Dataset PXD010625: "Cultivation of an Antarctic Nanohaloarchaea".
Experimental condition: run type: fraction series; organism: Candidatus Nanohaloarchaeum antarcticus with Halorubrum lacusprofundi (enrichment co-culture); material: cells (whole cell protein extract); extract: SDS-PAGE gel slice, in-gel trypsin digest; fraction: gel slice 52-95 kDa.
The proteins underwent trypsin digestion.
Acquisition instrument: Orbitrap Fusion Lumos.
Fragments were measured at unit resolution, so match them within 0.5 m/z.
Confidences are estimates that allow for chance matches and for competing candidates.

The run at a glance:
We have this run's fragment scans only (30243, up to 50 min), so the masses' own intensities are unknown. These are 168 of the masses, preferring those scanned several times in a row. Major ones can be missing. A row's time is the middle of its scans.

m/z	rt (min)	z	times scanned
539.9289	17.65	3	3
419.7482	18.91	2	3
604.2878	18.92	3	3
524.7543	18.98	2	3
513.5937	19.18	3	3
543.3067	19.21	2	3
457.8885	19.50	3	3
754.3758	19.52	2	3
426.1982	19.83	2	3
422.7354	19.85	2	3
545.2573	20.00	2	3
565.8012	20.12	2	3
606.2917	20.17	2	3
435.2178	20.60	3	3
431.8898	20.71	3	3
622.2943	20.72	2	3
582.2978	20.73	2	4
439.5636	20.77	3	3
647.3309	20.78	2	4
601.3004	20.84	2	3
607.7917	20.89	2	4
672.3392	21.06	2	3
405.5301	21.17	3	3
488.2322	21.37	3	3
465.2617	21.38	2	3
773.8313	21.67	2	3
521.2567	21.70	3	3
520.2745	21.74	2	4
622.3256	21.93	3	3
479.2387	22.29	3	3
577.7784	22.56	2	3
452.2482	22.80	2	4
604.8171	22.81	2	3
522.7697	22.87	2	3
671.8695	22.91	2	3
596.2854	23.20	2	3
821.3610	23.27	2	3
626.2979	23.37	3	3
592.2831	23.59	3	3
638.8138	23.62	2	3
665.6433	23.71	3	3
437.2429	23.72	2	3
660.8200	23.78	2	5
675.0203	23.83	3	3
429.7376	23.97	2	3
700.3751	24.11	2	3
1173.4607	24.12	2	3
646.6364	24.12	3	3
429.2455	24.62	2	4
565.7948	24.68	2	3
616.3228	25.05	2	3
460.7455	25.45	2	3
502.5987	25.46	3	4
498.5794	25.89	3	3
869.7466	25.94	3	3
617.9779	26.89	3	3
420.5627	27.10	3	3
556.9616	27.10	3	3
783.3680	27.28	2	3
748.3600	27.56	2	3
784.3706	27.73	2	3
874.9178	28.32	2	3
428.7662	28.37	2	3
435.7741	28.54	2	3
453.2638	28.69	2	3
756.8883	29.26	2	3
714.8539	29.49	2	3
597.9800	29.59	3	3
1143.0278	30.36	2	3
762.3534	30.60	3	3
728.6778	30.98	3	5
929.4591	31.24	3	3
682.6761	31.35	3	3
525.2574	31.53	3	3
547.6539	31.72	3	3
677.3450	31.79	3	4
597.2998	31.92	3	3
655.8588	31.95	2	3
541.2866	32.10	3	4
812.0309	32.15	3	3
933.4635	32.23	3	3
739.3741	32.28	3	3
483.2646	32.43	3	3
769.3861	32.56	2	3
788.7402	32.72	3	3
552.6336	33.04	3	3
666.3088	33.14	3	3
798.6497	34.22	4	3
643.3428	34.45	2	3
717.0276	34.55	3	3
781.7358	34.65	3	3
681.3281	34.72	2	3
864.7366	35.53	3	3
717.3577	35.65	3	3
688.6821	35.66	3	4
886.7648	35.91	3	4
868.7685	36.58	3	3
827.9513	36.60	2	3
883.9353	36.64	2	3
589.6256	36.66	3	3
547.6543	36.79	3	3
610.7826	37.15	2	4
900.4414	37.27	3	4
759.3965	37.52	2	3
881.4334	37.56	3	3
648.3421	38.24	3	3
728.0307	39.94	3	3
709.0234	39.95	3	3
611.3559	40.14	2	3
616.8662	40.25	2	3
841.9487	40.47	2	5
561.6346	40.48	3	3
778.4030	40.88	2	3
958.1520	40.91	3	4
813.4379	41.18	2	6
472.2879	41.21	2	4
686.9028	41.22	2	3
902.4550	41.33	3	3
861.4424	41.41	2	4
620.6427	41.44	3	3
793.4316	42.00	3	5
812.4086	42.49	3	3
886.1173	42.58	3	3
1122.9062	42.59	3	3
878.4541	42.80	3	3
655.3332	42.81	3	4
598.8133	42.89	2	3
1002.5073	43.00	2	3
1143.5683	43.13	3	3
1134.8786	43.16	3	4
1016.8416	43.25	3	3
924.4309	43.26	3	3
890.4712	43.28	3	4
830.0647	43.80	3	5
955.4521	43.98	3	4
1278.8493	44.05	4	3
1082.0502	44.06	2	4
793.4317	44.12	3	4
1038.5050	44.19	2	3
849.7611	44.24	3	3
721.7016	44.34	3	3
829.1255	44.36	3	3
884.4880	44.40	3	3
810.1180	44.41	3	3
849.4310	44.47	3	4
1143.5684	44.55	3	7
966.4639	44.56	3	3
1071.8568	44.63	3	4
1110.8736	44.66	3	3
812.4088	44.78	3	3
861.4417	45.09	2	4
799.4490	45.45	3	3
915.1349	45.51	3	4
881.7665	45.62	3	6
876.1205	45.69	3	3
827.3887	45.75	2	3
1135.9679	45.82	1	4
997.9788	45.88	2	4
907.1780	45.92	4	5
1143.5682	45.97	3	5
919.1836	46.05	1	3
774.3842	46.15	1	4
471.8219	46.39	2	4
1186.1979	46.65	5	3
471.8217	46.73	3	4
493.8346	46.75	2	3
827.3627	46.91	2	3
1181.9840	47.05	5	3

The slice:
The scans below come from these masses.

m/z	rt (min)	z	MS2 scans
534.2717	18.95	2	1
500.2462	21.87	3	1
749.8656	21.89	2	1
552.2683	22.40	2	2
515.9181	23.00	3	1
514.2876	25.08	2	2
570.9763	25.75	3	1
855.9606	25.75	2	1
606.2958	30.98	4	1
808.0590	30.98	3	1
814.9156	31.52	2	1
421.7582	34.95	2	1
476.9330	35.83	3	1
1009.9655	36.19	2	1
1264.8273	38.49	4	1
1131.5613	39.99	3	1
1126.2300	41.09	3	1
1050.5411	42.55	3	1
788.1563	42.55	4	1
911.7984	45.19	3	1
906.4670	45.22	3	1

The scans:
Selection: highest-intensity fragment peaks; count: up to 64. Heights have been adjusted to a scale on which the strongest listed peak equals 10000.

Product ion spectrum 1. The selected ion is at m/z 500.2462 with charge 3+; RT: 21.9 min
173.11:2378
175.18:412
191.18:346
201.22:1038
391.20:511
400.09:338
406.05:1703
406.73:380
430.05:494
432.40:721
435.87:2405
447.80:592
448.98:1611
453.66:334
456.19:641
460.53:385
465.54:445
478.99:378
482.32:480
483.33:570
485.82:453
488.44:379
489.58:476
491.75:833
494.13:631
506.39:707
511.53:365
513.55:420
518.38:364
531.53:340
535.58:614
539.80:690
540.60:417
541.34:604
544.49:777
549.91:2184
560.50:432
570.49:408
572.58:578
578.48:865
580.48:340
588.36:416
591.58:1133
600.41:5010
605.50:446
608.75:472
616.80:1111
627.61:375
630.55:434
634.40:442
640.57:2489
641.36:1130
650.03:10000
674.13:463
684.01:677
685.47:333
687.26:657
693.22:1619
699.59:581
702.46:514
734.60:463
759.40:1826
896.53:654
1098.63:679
Peptide matches:
1. TVVTSDHGNNLGER: 0.99
Labelled peaks: y1+ (175.18); y5+ (588.36); y6+ (702.46); y7+ (759.40); y8+ (896.53); y8++ (448.98); y9++ (506.39); y10+ (1098.63); y10++ (549.91); y11++ (600.41); y12++ (650.03); y13++ (699.59); b2+ (201.22); b5+ (488.44); b10++ (513.55); y11-H2O++ (591.58); a2+ (173.11)

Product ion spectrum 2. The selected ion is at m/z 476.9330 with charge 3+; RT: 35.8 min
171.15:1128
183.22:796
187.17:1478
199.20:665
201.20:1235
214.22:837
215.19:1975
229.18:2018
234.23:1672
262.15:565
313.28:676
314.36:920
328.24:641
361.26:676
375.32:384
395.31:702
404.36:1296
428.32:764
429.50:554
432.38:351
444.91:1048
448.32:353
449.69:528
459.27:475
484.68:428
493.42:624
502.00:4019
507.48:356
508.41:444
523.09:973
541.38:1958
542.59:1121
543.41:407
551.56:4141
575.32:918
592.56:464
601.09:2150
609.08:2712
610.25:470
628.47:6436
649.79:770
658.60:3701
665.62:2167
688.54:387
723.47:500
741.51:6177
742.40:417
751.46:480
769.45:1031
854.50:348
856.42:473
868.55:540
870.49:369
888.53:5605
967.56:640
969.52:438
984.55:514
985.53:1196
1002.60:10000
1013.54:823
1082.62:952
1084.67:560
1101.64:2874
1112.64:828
Peptide matches:
1. IDVVNFISHGISK: 0.99
Labelled peaks: y2+ (234.23); y4+ (404.36); y6+ (628.47); y7+ (741.51); y9+ (1002.60); y9++ (502.00); y10+ (1101.64); y10++ (551.56); y11++ (601.09); y12++ (658.60); b2+ (229.18); b3+ (328.24); b4++ (214.22); b6+ (688.54); b10+ (1082.62); y7-H2O+ (723.47); y9-H2O+ (984.55); y9-NH3+ (985.53); y10-NH3+ (1084.67); a2+ (201.20); y8++ or b8++ (444.91); y5+ or b5+ (541.38); y8+ or b8+ (888.53); y7+ isotope (742.40)

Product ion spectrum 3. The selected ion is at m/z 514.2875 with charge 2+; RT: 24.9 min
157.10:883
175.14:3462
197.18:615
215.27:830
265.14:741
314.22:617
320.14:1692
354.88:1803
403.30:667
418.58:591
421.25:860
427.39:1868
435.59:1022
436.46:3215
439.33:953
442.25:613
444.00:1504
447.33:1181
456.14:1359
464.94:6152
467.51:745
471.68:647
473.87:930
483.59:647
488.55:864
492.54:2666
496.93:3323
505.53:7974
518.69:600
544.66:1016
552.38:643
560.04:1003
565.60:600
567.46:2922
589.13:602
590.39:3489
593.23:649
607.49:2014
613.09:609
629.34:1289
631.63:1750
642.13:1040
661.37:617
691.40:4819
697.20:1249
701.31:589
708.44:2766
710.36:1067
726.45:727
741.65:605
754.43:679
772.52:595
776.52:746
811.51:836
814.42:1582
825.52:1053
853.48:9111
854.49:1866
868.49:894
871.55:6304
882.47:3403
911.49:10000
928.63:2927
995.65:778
Peptide matches:
1. VGYTYLRR: 0.99
Labelled peaks: y1+ (175.14); y4+ (607.49); y5+ (708.44); y5++ (354.88); y6+ (871.55); y6++ (436.46); y7+ (928.63); y7++ (464.94); b2+ (157.10); b3+ (320.14); b4+ (421.25); b7+ (853.48); y2-NH3+ (314.22); y4-NH3+ (590.39); y5-NH3+ (691.40); y7-NH3+ (911.49); b4-H2O+ (403.30); a7+ (825.52); precursor-H2O++ (505.53)

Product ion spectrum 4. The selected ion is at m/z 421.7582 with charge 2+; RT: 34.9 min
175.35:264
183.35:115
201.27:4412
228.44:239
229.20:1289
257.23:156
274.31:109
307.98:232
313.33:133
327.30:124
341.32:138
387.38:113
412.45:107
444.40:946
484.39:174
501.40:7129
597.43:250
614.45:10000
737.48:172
Peptide matches:
1. DILGGLVR: 0.99
Labelled peaks: y1+ (175.35); y2+ (274.31); y3+ (387.38); y4+ (444.40); y5+ (501.40); y6+ (614.45); y6++ (307.98); b2+ (229.20); y6-NH3+ (597.43); a2+ (201.27)

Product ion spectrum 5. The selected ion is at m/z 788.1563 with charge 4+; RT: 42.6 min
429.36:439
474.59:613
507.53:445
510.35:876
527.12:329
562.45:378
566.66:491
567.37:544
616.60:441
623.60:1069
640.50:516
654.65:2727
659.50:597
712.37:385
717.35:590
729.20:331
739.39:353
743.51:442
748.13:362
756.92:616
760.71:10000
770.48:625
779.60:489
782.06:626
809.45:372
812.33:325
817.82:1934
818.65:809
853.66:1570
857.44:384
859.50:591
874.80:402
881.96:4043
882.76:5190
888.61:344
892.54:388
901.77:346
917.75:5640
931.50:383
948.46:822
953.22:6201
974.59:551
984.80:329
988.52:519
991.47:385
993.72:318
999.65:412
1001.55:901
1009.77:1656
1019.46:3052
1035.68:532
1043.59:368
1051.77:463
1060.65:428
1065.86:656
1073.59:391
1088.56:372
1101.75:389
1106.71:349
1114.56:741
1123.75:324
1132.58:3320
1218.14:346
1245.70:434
Peptide matches:
1. TGAAGDMIC(cam)AALIAAGADPDALAPVTDRLPVR: 0.99
Labelled peaks: y5+ (640.50); y10+ (1123.75); y12++ (654.65); y14++ (760.71); y15++ (817.82); y16++ (853.66); y17++ (881.96); y18++ (917.75); y19++ (953.22); y20++ (1009.77); y22++ (1101.75); b8+ (717.35); b10+ (948.46); b11+ (1019.46); b11++ (510.35); b12+ (1132.58); b13+ (1245.70); b11-H2O+ (1001.55); b12-H2O+ (1114.56); b13++ or y5-NH3+ (623.60)

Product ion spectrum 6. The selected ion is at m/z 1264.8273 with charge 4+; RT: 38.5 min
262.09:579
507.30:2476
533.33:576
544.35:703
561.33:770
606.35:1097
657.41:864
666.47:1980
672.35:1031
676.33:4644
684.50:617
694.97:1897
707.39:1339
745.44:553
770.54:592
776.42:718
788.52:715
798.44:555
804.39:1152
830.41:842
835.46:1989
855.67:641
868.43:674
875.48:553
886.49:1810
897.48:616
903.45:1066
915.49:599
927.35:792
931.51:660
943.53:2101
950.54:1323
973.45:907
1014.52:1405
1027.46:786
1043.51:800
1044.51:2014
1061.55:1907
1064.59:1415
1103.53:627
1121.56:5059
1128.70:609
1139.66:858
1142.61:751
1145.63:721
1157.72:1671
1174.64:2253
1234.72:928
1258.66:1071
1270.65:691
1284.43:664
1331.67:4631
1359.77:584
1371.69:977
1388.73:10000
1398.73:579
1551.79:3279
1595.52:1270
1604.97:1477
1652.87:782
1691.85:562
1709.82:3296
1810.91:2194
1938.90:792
Peptide matches: unidentified

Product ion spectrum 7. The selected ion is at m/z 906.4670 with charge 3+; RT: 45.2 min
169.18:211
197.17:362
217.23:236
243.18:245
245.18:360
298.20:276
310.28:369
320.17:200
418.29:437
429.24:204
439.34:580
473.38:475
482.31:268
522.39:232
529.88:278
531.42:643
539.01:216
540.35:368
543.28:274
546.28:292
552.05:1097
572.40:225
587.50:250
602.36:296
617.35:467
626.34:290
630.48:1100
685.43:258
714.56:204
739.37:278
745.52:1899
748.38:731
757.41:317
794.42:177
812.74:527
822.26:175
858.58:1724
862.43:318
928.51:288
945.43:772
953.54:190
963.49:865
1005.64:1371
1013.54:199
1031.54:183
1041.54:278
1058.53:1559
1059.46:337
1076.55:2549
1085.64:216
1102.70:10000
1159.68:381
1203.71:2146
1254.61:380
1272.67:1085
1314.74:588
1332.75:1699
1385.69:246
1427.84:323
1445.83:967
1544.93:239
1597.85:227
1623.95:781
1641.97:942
Peptide matches:
1. FGDPEAMNTLPVLETPFIDVLTAAR: 0.99
Labelled peaks: y4+ (418.29); y5+ (531.42); y6+ (630.48); y7+ (745.52); y8+ (858.58); y9+ (1005.64); y10+ (1102.70); y10++ (552.05); y11+ (1203.71); y11++ (602.36); y12+ (1332.75); y13+ (1445.83); y14+ (1544.93); y15+ (1641.97); y17++ (928.51); b3+ (320.17); b5+ (546.28); b6+ (617.35); b7+ (748.38); b8+ (862.43); b9+ (963.49); b10+ (1076.55); b12+ (1272.67); b13+ (1385.69); y12-H2O+ (1314.74); y13-H2O+ (1427.84); y13-H2O++ (714.56); y15-H2O+ (1623.95); b9-H2O+ (945.43); b10-H2O+ (1058.53); b12-H2O+ (1254.61); b15-H2O+ (1597.85)

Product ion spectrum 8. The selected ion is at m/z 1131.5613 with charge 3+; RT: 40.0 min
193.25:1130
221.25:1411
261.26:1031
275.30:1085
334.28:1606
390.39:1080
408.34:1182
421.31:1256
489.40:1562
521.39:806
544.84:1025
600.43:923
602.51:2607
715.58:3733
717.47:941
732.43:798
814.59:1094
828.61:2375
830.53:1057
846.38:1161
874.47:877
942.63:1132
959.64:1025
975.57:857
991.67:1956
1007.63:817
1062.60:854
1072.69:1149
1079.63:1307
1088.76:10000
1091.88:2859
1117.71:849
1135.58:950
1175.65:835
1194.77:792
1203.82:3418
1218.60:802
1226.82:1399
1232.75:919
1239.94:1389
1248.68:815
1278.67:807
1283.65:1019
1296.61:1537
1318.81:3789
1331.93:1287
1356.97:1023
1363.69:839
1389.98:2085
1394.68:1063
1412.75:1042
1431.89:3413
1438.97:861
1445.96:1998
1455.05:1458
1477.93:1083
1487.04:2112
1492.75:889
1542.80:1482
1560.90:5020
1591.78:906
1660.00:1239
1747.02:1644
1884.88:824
Peptide matches:
1. GYLSPYFINNNESM(ox)SVELDDPYILLVDKK: 0.99
Labelled peaks: y2+ (275.30); y3+ (390.39); y4+ (489.40); y5+ (602.51); y6+ (715.58); y7+ (828.61); y8+ (991.67); y9+ (1088.76); y9++ (544.84); y10+ (1203.82); y11+ (1318.81); y12+ (1431.89); y13+ (1560.90); y14+ (1660.00); y14++ (830.53); y15+ (1747.02); y15++ (874.47); y21++ (1226.82); y23++ (1356.97); y25++ (1487.04); b2+ (221.25); b3+ (334.28); b4+ (421.31); b11+ (1283.65); b12+ (1412.75); y25-H2O++ (1477.93); b12-H2O+ (1394.68); a2+ (193.25)

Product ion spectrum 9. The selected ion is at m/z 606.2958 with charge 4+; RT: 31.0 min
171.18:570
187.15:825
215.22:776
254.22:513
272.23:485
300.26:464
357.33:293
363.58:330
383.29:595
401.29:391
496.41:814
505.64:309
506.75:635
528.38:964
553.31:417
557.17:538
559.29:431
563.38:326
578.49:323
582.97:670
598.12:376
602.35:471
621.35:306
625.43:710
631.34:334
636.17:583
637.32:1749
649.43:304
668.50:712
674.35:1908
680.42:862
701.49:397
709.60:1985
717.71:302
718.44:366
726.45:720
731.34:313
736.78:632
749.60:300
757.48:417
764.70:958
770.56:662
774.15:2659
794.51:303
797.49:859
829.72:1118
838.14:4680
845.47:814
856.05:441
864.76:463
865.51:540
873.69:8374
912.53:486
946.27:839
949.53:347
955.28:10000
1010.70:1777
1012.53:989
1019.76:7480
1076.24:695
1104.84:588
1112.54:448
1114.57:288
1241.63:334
Peptide matches:
1. ITGLEYAQEFRSDDATEIHAR: 0.99
Labelled peaks: y3+ (383.29); y4+ (496.41); y5+ (625.43); y6+ (726.45); y7+ (797.49); y8+ (912.53); y10+ (1114.57); y12++ (709.60); y13++ (774.15); y14++ (838.14); y15++ (873.69); y16++ (955.28); y16+++ (637.32); y17++ (1019.76); y17+++ (680.42); y18++ (1076.24); b2+ (215.22); b3+ (272.23); y16-H2O++ (946.27); y17-H2O++ (1010.70); b3-H2O+ (254.22); a2+ (187.15); a4+ (357.33); a6+ (649.43); y17-H2O+++ or y17-NH3+++ (674.35)

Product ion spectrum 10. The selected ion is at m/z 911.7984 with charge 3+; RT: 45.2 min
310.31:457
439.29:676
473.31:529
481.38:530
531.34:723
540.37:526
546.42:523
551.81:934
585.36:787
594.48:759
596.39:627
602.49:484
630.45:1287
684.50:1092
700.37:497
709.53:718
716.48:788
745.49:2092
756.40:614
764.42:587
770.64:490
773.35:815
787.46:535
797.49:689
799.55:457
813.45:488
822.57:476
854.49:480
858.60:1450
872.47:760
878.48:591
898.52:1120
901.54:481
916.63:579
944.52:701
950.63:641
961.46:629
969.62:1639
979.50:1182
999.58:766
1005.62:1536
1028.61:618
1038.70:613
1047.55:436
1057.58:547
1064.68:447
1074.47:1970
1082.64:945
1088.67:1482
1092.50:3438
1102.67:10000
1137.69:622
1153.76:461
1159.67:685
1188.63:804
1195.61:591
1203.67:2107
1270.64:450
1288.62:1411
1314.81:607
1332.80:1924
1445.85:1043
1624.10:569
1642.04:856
Against scan 7, this peptide measures about 15.99 Da heavier. Recurring here: scan 7's y9+, y10+, y10++, y11+, y11++, y12+, y13+ and y15+. Shifted by that mass: scan 7's b7+ to 764.42, b8+ to 878.48, b9+ to 979.50, b10+ to 1092.50, b12+ to 1288.62.
Peptide matches:
1. FGDPEAM(ox)NTLPVLETPFIDVLTAAR: 0.99
Labelled peaks: y5+ (531.34); y6+ (630.45); y7+ (745.49); y8+ (858.60); y9+ (1005.62); y10+ (1102.67); y10++ (551.81); y11+ (1203.67); y11++ (602.49); y12+ (1332.80); y13+ (1445.85); y14++ (773.35); y15+ (1642.04); b7+ (764.42); b8+ (878.48); b9+ (979.50); b10+ (1092.50); b12+ (1288.62); b9-H2O+ (961.46); b10-H2O+ (1074.47); b12-H2O+ (1270.64)

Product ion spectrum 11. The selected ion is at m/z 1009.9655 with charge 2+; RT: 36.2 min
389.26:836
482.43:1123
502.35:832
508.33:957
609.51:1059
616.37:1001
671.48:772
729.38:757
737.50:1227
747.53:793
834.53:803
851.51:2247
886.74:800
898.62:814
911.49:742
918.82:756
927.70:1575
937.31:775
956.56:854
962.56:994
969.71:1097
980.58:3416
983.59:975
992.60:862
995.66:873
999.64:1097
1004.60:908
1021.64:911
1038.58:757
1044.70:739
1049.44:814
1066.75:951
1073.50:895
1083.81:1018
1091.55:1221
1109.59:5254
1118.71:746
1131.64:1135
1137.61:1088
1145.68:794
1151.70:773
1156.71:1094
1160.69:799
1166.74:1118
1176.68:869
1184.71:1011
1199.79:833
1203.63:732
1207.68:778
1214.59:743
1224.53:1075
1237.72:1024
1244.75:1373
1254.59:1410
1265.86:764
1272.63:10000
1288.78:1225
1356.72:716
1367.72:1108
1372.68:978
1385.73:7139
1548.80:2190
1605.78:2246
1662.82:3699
Peptide matches:
1. LDQGGYLYEENGATWFR: 0.99
Labelled peaks: y3+ (508.33); y4+ (609.51); y6+ (737.50); y7+ (851.51); y8+ (980.58); y9+ (1109.59); y10+ (1272.63); y11+ (1385.73); y12+ (1548.80); y13+ (1605.78); y14+ (1662.82); b7+ (747.53); y7-NH3+ (834.53); y8-H2O+ (962.56); y9-H2O+ (1091.55); y10-H2O+ (1254.59); y11-H2O+ (1367.72); b6-H2O+ (616.37); b7-H2O+ (729.38); b9-H2O+ (1021.64); b10-NH3+ (1151.70)

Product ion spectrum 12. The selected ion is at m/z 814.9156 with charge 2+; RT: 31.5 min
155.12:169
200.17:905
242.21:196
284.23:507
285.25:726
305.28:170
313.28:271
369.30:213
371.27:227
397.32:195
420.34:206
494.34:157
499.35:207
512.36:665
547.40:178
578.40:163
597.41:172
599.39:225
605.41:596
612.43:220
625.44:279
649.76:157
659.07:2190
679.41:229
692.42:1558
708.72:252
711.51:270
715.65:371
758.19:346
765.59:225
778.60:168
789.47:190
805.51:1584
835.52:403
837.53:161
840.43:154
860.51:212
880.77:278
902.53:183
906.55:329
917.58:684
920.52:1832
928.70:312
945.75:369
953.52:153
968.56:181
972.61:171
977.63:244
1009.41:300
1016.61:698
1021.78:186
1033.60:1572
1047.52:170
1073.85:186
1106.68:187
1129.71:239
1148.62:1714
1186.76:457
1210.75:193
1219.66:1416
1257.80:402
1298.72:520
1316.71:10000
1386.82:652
Peptide matches:
1. AGALPADLDISGQGTSR: 0.99
Labelled peaks: y4+ (420.34); y6+ (605.41); y7+ (692.42); y8+ (805.51); y9+ (920.52); y10+ (1033.60); y11+ (1148.62); y12+ (1219.66); y13+ (1316.71); y13++ (659.07); y14++ (715.65); b3+ (200.17); b4+ (313.28); y9-H2O+ (902.53); y10-NH3+ (1016.61); y13-H2O+ (1298.72); b7-H2O+ (578.40); a4+ (285.25)

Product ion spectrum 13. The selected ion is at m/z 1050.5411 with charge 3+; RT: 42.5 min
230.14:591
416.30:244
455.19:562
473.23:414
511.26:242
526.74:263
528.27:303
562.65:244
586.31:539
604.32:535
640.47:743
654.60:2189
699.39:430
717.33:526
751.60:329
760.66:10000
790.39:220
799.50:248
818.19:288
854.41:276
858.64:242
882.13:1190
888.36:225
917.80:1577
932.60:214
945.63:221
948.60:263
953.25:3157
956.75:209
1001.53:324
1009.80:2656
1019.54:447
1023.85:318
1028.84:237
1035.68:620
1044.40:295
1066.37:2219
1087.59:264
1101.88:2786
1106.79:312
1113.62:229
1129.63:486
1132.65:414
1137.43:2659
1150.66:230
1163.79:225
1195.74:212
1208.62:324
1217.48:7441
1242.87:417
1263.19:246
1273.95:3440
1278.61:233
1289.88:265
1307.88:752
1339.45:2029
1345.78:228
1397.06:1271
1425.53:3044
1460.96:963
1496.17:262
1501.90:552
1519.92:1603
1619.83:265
The same neutral mass as scan 5, at another charge and at about the same time. The peaks in common include scan 5's y12++, y14++, y15++, y17++, y18++, y19++, y20++ and y22++.
Peptide matches:
1. TGAAGDMIC(cam)AALIAAGADPDALAPVTDRLPVR: 0.99
Labelled peaks: y5+ (640.47); y12+ (1307.88); y12++ (654.60); y14+ (1519.92); y14++ (760.66); y15++ (818.19); y17++ (882.13); y18++ (917.80); y19++ (953.25); y20++ (1009.80); y21++ (1066.37); y22++ (1101.88); y23++ (1137.43); y24++ (1217.48); y25++ (1273.95); y26++ (1339.45); y27++ (1397.06); y28++ (1425.53); y29++ (1460.96); b3+ (230.14); b6+ (473.23); b7+ (604.32); b8+ (717.33); b11+ (1019.54); b12+ (1132.65); y9-NH3+ (1035.68); y12-H2O+ (1289.88); y14-H2O+ (1501.90); b6-H2O+ (455.19); b7-H2O+ (586.31); b8-H2O+ (699.39); b11-H2O+ (1001.53)

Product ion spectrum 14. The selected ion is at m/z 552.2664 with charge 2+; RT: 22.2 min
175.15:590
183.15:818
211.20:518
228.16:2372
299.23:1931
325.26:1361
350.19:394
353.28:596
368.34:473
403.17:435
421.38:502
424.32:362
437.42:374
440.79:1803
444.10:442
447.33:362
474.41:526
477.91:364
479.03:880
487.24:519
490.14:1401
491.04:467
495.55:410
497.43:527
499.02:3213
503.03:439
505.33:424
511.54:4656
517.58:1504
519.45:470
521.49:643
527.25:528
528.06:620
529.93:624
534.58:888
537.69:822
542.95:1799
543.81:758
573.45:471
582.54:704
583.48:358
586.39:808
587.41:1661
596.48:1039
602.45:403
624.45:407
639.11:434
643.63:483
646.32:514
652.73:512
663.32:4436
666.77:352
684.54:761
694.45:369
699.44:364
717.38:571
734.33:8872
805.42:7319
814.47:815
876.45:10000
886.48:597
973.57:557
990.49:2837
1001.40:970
Peptide matches:
1. LNAAANC(cam)VDR: 0.99
Labelled peaks: y1+ (175.15); y5+ (663.32); y6+ (734.33); y7+ (805.42); y8+ (876.45); y9+ (990.49); b2+ (228.16); b3+ (299.23); b8+ (814.47); y5-NH3+ (646.32); y6-NH3+ (717.38); b2-NH3+ (211.20); b4-NH3+ (353.28); b5-NH3+ (424.32)

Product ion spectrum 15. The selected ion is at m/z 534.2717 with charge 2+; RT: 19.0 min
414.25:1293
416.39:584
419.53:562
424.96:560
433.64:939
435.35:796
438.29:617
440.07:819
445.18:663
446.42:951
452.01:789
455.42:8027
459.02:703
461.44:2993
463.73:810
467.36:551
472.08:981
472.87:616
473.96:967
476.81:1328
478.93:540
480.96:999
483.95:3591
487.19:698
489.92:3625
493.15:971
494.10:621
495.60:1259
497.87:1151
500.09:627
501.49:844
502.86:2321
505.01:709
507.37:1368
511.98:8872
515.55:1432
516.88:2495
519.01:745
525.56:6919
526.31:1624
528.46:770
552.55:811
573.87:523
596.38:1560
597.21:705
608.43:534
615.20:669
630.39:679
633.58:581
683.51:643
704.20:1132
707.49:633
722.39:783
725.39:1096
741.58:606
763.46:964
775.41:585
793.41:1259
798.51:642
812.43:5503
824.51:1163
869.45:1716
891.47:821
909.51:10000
Peptide matches:
1. (cam)-TPSESYAKK: 0.70
Labelled peaks: y5+ (596.38); y6+ (725.39); y7+ (812.43); y8+ (909.51); y8++ (455.42); b4+ (472.08); b6+ (722.39); b7+ (793.41); y6-H2O+ (707.49); y8-H2O+ (891.47); b7-H2O+ (775.41); precursor-H2O++ (525.56); y5+ isotope (597.21)

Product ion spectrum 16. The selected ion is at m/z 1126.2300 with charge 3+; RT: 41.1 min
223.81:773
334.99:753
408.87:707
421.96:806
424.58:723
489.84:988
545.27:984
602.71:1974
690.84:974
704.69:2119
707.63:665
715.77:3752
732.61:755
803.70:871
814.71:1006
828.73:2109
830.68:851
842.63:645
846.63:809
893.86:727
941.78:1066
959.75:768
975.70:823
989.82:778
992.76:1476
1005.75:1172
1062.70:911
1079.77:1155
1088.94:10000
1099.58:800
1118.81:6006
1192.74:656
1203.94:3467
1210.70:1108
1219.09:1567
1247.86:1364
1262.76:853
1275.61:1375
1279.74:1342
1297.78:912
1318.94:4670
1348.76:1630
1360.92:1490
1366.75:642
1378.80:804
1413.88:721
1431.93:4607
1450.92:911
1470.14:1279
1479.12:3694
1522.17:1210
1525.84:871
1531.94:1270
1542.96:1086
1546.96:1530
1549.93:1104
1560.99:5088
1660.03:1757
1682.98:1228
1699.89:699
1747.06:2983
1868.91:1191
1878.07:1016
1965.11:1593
Against scan 8, the neutral mass is about 15.99 Da lighter. Shared peaks include scan 8's y9++, y10+, y11+, y12+, y13+, y14+, y14++ and y15+. Moved by the same mass, divided by the ion's charge: scan 8's y21++ to 1219.09, y23++ to 1348.76, y25++ to 1479.12.
Peptide matches:
1. GYLSPYFINNNESMSVELDDPYILLVDKK: 0.99
Labelled peaks: y6+ (715.77); y7+ (828.73); y9+ (1088.94); y9++ (545.27); y10+ (1203.94); y11+ (1318.94); y12+ (1431.93); y13+ (1560.99); y14+ (1660.03); y14++ (830.68); y15+ (1747.06); y16+ (1878.07); y17+ (1965.11); y21++ (1219.09); y23++ (1348.76); y25++ (1479.12); b8+ (941.78); y12-H2O+ (1413.88); y25-H2O++ (1470.14); b15-H2O+ (1699.89); y5+ or y10++ (602.71); y13-H2O+ or b27-H2O++ (1542.96)

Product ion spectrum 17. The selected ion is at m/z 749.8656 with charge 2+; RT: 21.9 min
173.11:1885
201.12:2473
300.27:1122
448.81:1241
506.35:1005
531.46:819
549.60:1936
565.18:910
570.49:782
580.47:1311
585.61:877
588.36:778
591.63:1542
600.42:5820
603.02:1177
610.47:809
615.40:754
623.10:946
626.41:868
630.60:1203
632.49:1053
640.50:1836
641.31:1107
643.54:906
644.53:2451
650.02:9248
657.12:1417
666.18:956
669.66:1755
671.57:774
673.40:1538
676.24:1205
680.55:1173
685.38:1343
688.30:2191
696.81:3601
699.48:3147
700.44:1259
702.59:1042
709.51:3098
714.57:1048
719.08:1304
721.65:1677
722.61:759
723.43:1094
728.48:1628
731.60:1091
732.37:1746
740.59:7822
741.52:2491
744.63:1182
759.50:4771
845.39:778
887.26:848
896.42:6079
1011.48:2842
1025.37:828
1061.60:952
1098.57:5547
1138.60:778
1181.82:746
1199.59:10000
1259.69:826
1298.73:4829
Same neutral mass as scan 1, at another charge and at about the same time. Shared peaks include scan 1's y7+, y8+, y8++, y9++, y10+, y11++, y12++ and y13++.
Peptide matches:
1. TVVTSDHGNNLGER: 0.99
Labelled peaks: y5+ (588.36); y6+ (702.59); y7+ (759.50); y8+ (896.42); y8++ (448.81); y9+ (1011.48); y9++ (506.35); y10+ (1098.57); y11+ (1199.59); y11++ (600.42); y12+ (1298.73); y12++ (650.02); y13++ (699.48); b2+ (201.12); b3+ (300.27); b10+ (1025.37); b11+ (1138.60); y5-H2O+ (570.49); y6-NH3+ (685.38); y11-H2O+ (1181.82); a2+ (173.11)

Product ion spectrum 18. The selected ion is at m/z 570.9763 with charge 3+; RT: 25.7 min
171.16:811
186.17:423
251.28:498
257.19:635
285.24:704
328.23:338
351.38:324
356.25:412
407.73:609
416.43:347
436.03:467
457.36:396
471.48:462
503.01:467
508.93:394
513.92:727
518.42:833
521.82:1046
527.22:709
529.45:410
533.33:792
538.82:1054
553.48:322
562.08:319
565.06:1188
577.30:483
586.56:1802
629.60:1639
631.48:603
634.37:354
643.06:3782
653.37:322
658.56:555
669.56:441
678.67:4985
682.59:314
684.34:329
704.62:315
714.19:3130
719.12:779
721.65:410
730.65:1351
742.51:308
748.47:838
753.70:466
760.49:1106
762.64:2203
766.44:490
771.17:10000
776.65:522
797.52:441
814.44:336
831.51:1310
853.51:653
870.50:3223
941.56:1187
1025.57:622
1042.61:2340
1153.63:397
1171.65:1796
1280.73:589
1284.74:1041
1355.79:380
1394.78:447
Peptide matches:
1. AVNAALETAPDRQLNK: 0.99
Labelled peaks: y5+ (658.56); y7+ (870.50); y8+ (941.56); y8++ (471.48); y9+ (1042.61); y9++ (521.82); y10+ (1171.65); y10++ (586.56); y11+ (1284.74); y11++ (643.06); y12+ (1355.79); y12++ (678.67); y13++ (714.19); y14++ (771.17); b2+ (171.16); b3+ (285.24); b11++ (527.22); y7-NH3+ (853.51); y10-H2O+ (1153.63); y10-H2O++ (577.30); y14-NH3++ (762.64); b11-H2O++ (518.42); a3+ (257.19); a4+ (328.23); precursor-H2O+++ (565.06)

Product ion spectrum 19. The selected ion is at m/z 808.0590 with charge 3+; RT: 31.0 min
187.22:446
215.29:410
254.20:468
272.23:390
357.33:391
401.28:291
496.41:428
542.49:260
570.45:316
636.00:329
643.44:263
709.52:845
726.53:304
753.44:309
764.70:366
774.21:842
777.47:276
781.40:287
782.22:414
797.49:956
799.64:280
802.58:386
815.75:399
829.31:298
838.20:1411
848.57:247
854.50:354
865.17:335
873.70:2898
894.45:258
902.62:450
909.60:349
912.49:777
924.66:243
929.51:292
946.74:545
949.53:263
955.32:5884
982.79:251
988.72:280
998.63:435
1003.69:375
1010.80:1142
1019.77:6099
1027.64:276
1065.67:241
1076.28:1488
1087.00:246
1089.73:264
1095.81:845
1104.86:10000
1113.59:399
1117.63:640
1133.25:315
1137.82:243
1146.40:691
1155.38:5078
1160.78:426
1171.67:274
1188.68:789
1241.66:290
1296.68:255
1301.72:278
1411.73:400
Same neutral mass as scan 9, in a different charge state and at about the same time. The peaks in common include scan 9's y7+, y8+, y13++, y14++, y15++, y16++, y17++ and y18++.
Peptide matches:
1. ITGLEYAQEFRSDDATEIHAR: 0.99
Labelled peaks: y6+ (726.53); y7+ (797.49); y8+ (912.49); y9+ (1027.64); y11++ (636.00); y13++ (774.21); y14++ (838.20); y15++ (873.70); y16++ (955.32); y17++ (1019.77); y18++ (1076.28); y19++ (1104.86); y20++ (1155.38); b2+ (215.29); b3+ (272.23); y8-H2O+ (894.45); y17-H2O++ (1010.80); y19-H2O++ (1095.81); b3-H2O+ (254.20); a2+ (187.22); y12++ or y6-NH3+ (709.52)

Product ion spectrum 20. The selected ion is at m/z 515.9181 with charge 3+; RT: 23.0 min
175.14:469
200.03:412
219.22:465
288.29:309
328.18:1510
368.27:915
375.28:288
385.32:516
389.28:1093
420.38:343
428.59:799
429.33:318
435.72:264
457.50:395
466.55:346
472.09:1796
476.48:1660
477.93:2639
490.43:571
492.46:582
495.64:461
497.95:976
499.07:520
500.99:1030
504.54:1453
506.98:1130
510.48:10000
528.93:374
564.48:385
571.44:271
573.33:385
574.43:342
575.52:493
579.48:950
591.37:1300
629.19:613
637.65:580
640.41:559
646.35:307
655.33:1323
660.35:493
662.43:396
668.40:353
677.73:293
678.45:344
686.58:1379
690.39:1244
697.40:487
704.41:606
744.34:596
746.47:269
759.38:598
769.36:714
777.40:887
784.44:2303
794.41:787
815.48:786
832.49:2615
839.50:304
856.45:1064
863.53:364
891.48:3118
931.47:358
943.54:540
Peptide matches:
1. DRFATVSNHEVDR: 0.99
Labelled peaks: y1+ (175.14); y3+ (389.28); y5+ (655.33); y5++ (328.18); y6+ (769.36); y6++ (385.32); y7+ (856.45); y9++ (528.93); y10++ (564.48); b4+ (490.43); b5+ (591.37); b6+ (690.39); b7+ (777.40); b8+ (891.48); b10++ (579.48); b12++ (686.58); b5-H2O+ (573.33); b7-H2O+ (759.38)

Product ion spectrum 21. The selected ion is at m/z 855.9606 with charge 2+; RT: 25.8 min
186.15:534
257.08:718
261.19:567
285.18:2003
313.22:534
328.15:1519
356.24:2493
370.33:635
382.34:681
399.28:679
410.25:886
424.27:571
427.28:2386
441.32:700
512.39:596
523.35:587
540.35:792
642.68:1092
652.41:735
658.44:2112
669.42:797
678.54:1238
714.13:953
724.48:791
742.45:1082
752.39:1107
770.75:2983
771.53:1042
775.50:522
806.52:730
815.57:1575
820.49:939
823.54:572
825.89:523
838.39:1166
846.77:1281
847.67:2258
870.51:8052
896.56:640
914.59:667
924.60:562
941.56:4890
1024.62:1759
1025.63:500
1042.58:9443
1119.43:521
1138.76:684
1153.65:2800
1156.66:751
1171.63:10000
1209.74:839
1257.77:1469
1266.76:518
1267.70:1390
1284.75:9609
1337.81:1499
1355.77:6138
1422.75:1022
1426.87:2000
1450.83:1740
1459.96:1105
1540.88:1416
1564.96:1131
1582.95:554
Same neutral mass as scan 18, at another charge and at about the same time. Recurring here: scan 18's y7+, y8+, y9+, y10+, y11+, y12+, y12++ and y13++.
Peptide matches:
1. AVNAALETAPDRQLNK: 0.99
Labelled peaks: y2+ (261.19); y5+ (658.44); y7+ (870.51); y8+ (941.56); y9+ (1042.58); y10+ (1171.63); y11+ (1284.75); y12+ (1355.77); y12++ (678.54); y13+ (1426.87); y13++ (714.13); y14+ (1540.88); y15++ (820.49); b3+ (285.18); b4+ (356.24); b5+ (427.28); b6+ (540.35); b7+ (669.42); b12+ (1209.74); b13+ (1337.81); b14+ (1450.83); b15+ (1564.96); y8-NH3+ (924.60); y9-H2O+ (1024.62); y10-H2O+ (1153.65); y11-H2O+ (1266.76); y11-NH3+ (1267.70); b5-NH3+ (410.25); b6-NH3+ (523.35); b7-NH3+ (652.41); b8-H2O+ (752.39); b9-H2O+ (823.54); a3+ (257.08); a4+ (328.15); a5+ (399.28); a6+ (512.39); a8+ (742.45); precursor-H2O++ (846.77)

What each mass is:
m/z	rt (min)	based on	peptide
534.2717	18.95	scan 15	(cam)-TPSESYAKK (uncertain)
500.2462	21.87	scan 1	TVVTSDHGNNLGER
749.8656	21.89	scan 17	TVVTSDHGNNLGER
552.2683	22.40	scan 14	LNAAANC(cam)VDR
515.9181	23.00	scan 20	DRFATVSNHEVDR
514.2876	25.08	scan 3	VGYTYLRR
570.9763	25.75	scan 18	AVNAALETAPDRQLNK
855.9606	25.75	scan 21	AVNAALETAPDRQLNK
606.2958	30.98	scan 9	ITGLEYAQEFRSDDATEIHAR
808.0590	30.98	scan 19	ITGLEYAQEFRSDDATEIHAR
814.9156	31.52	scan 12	AGALPADLDISGQGTSR
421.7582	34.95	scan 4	DILGGLVR
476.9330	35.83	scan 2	IDVVNFISHGISK
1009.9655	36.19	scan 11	LDQGGYLYEENGATWFR
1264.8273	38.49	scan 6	unlabelled
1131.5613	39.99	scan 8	GYLSPYFINNNESM(ox)SVELDDPYILLVDKK
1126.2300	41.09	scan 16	GYLSPYFINNNESMSVELDDPYILLVDKK
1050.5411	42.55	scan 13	TGAAGDMIC(cam)AALIAAGADPDALAPVTDRLPVR
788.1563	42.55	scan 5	TGAAGDMIC(cam)AALIAAGADPDALAPVTDRLPVR
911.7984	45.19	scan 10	FGDPEAM(ox)NTLPVLETPFIDVLTAAR
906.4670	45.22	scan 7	FGDPEAMNTLPVLETPFIDVLTAAR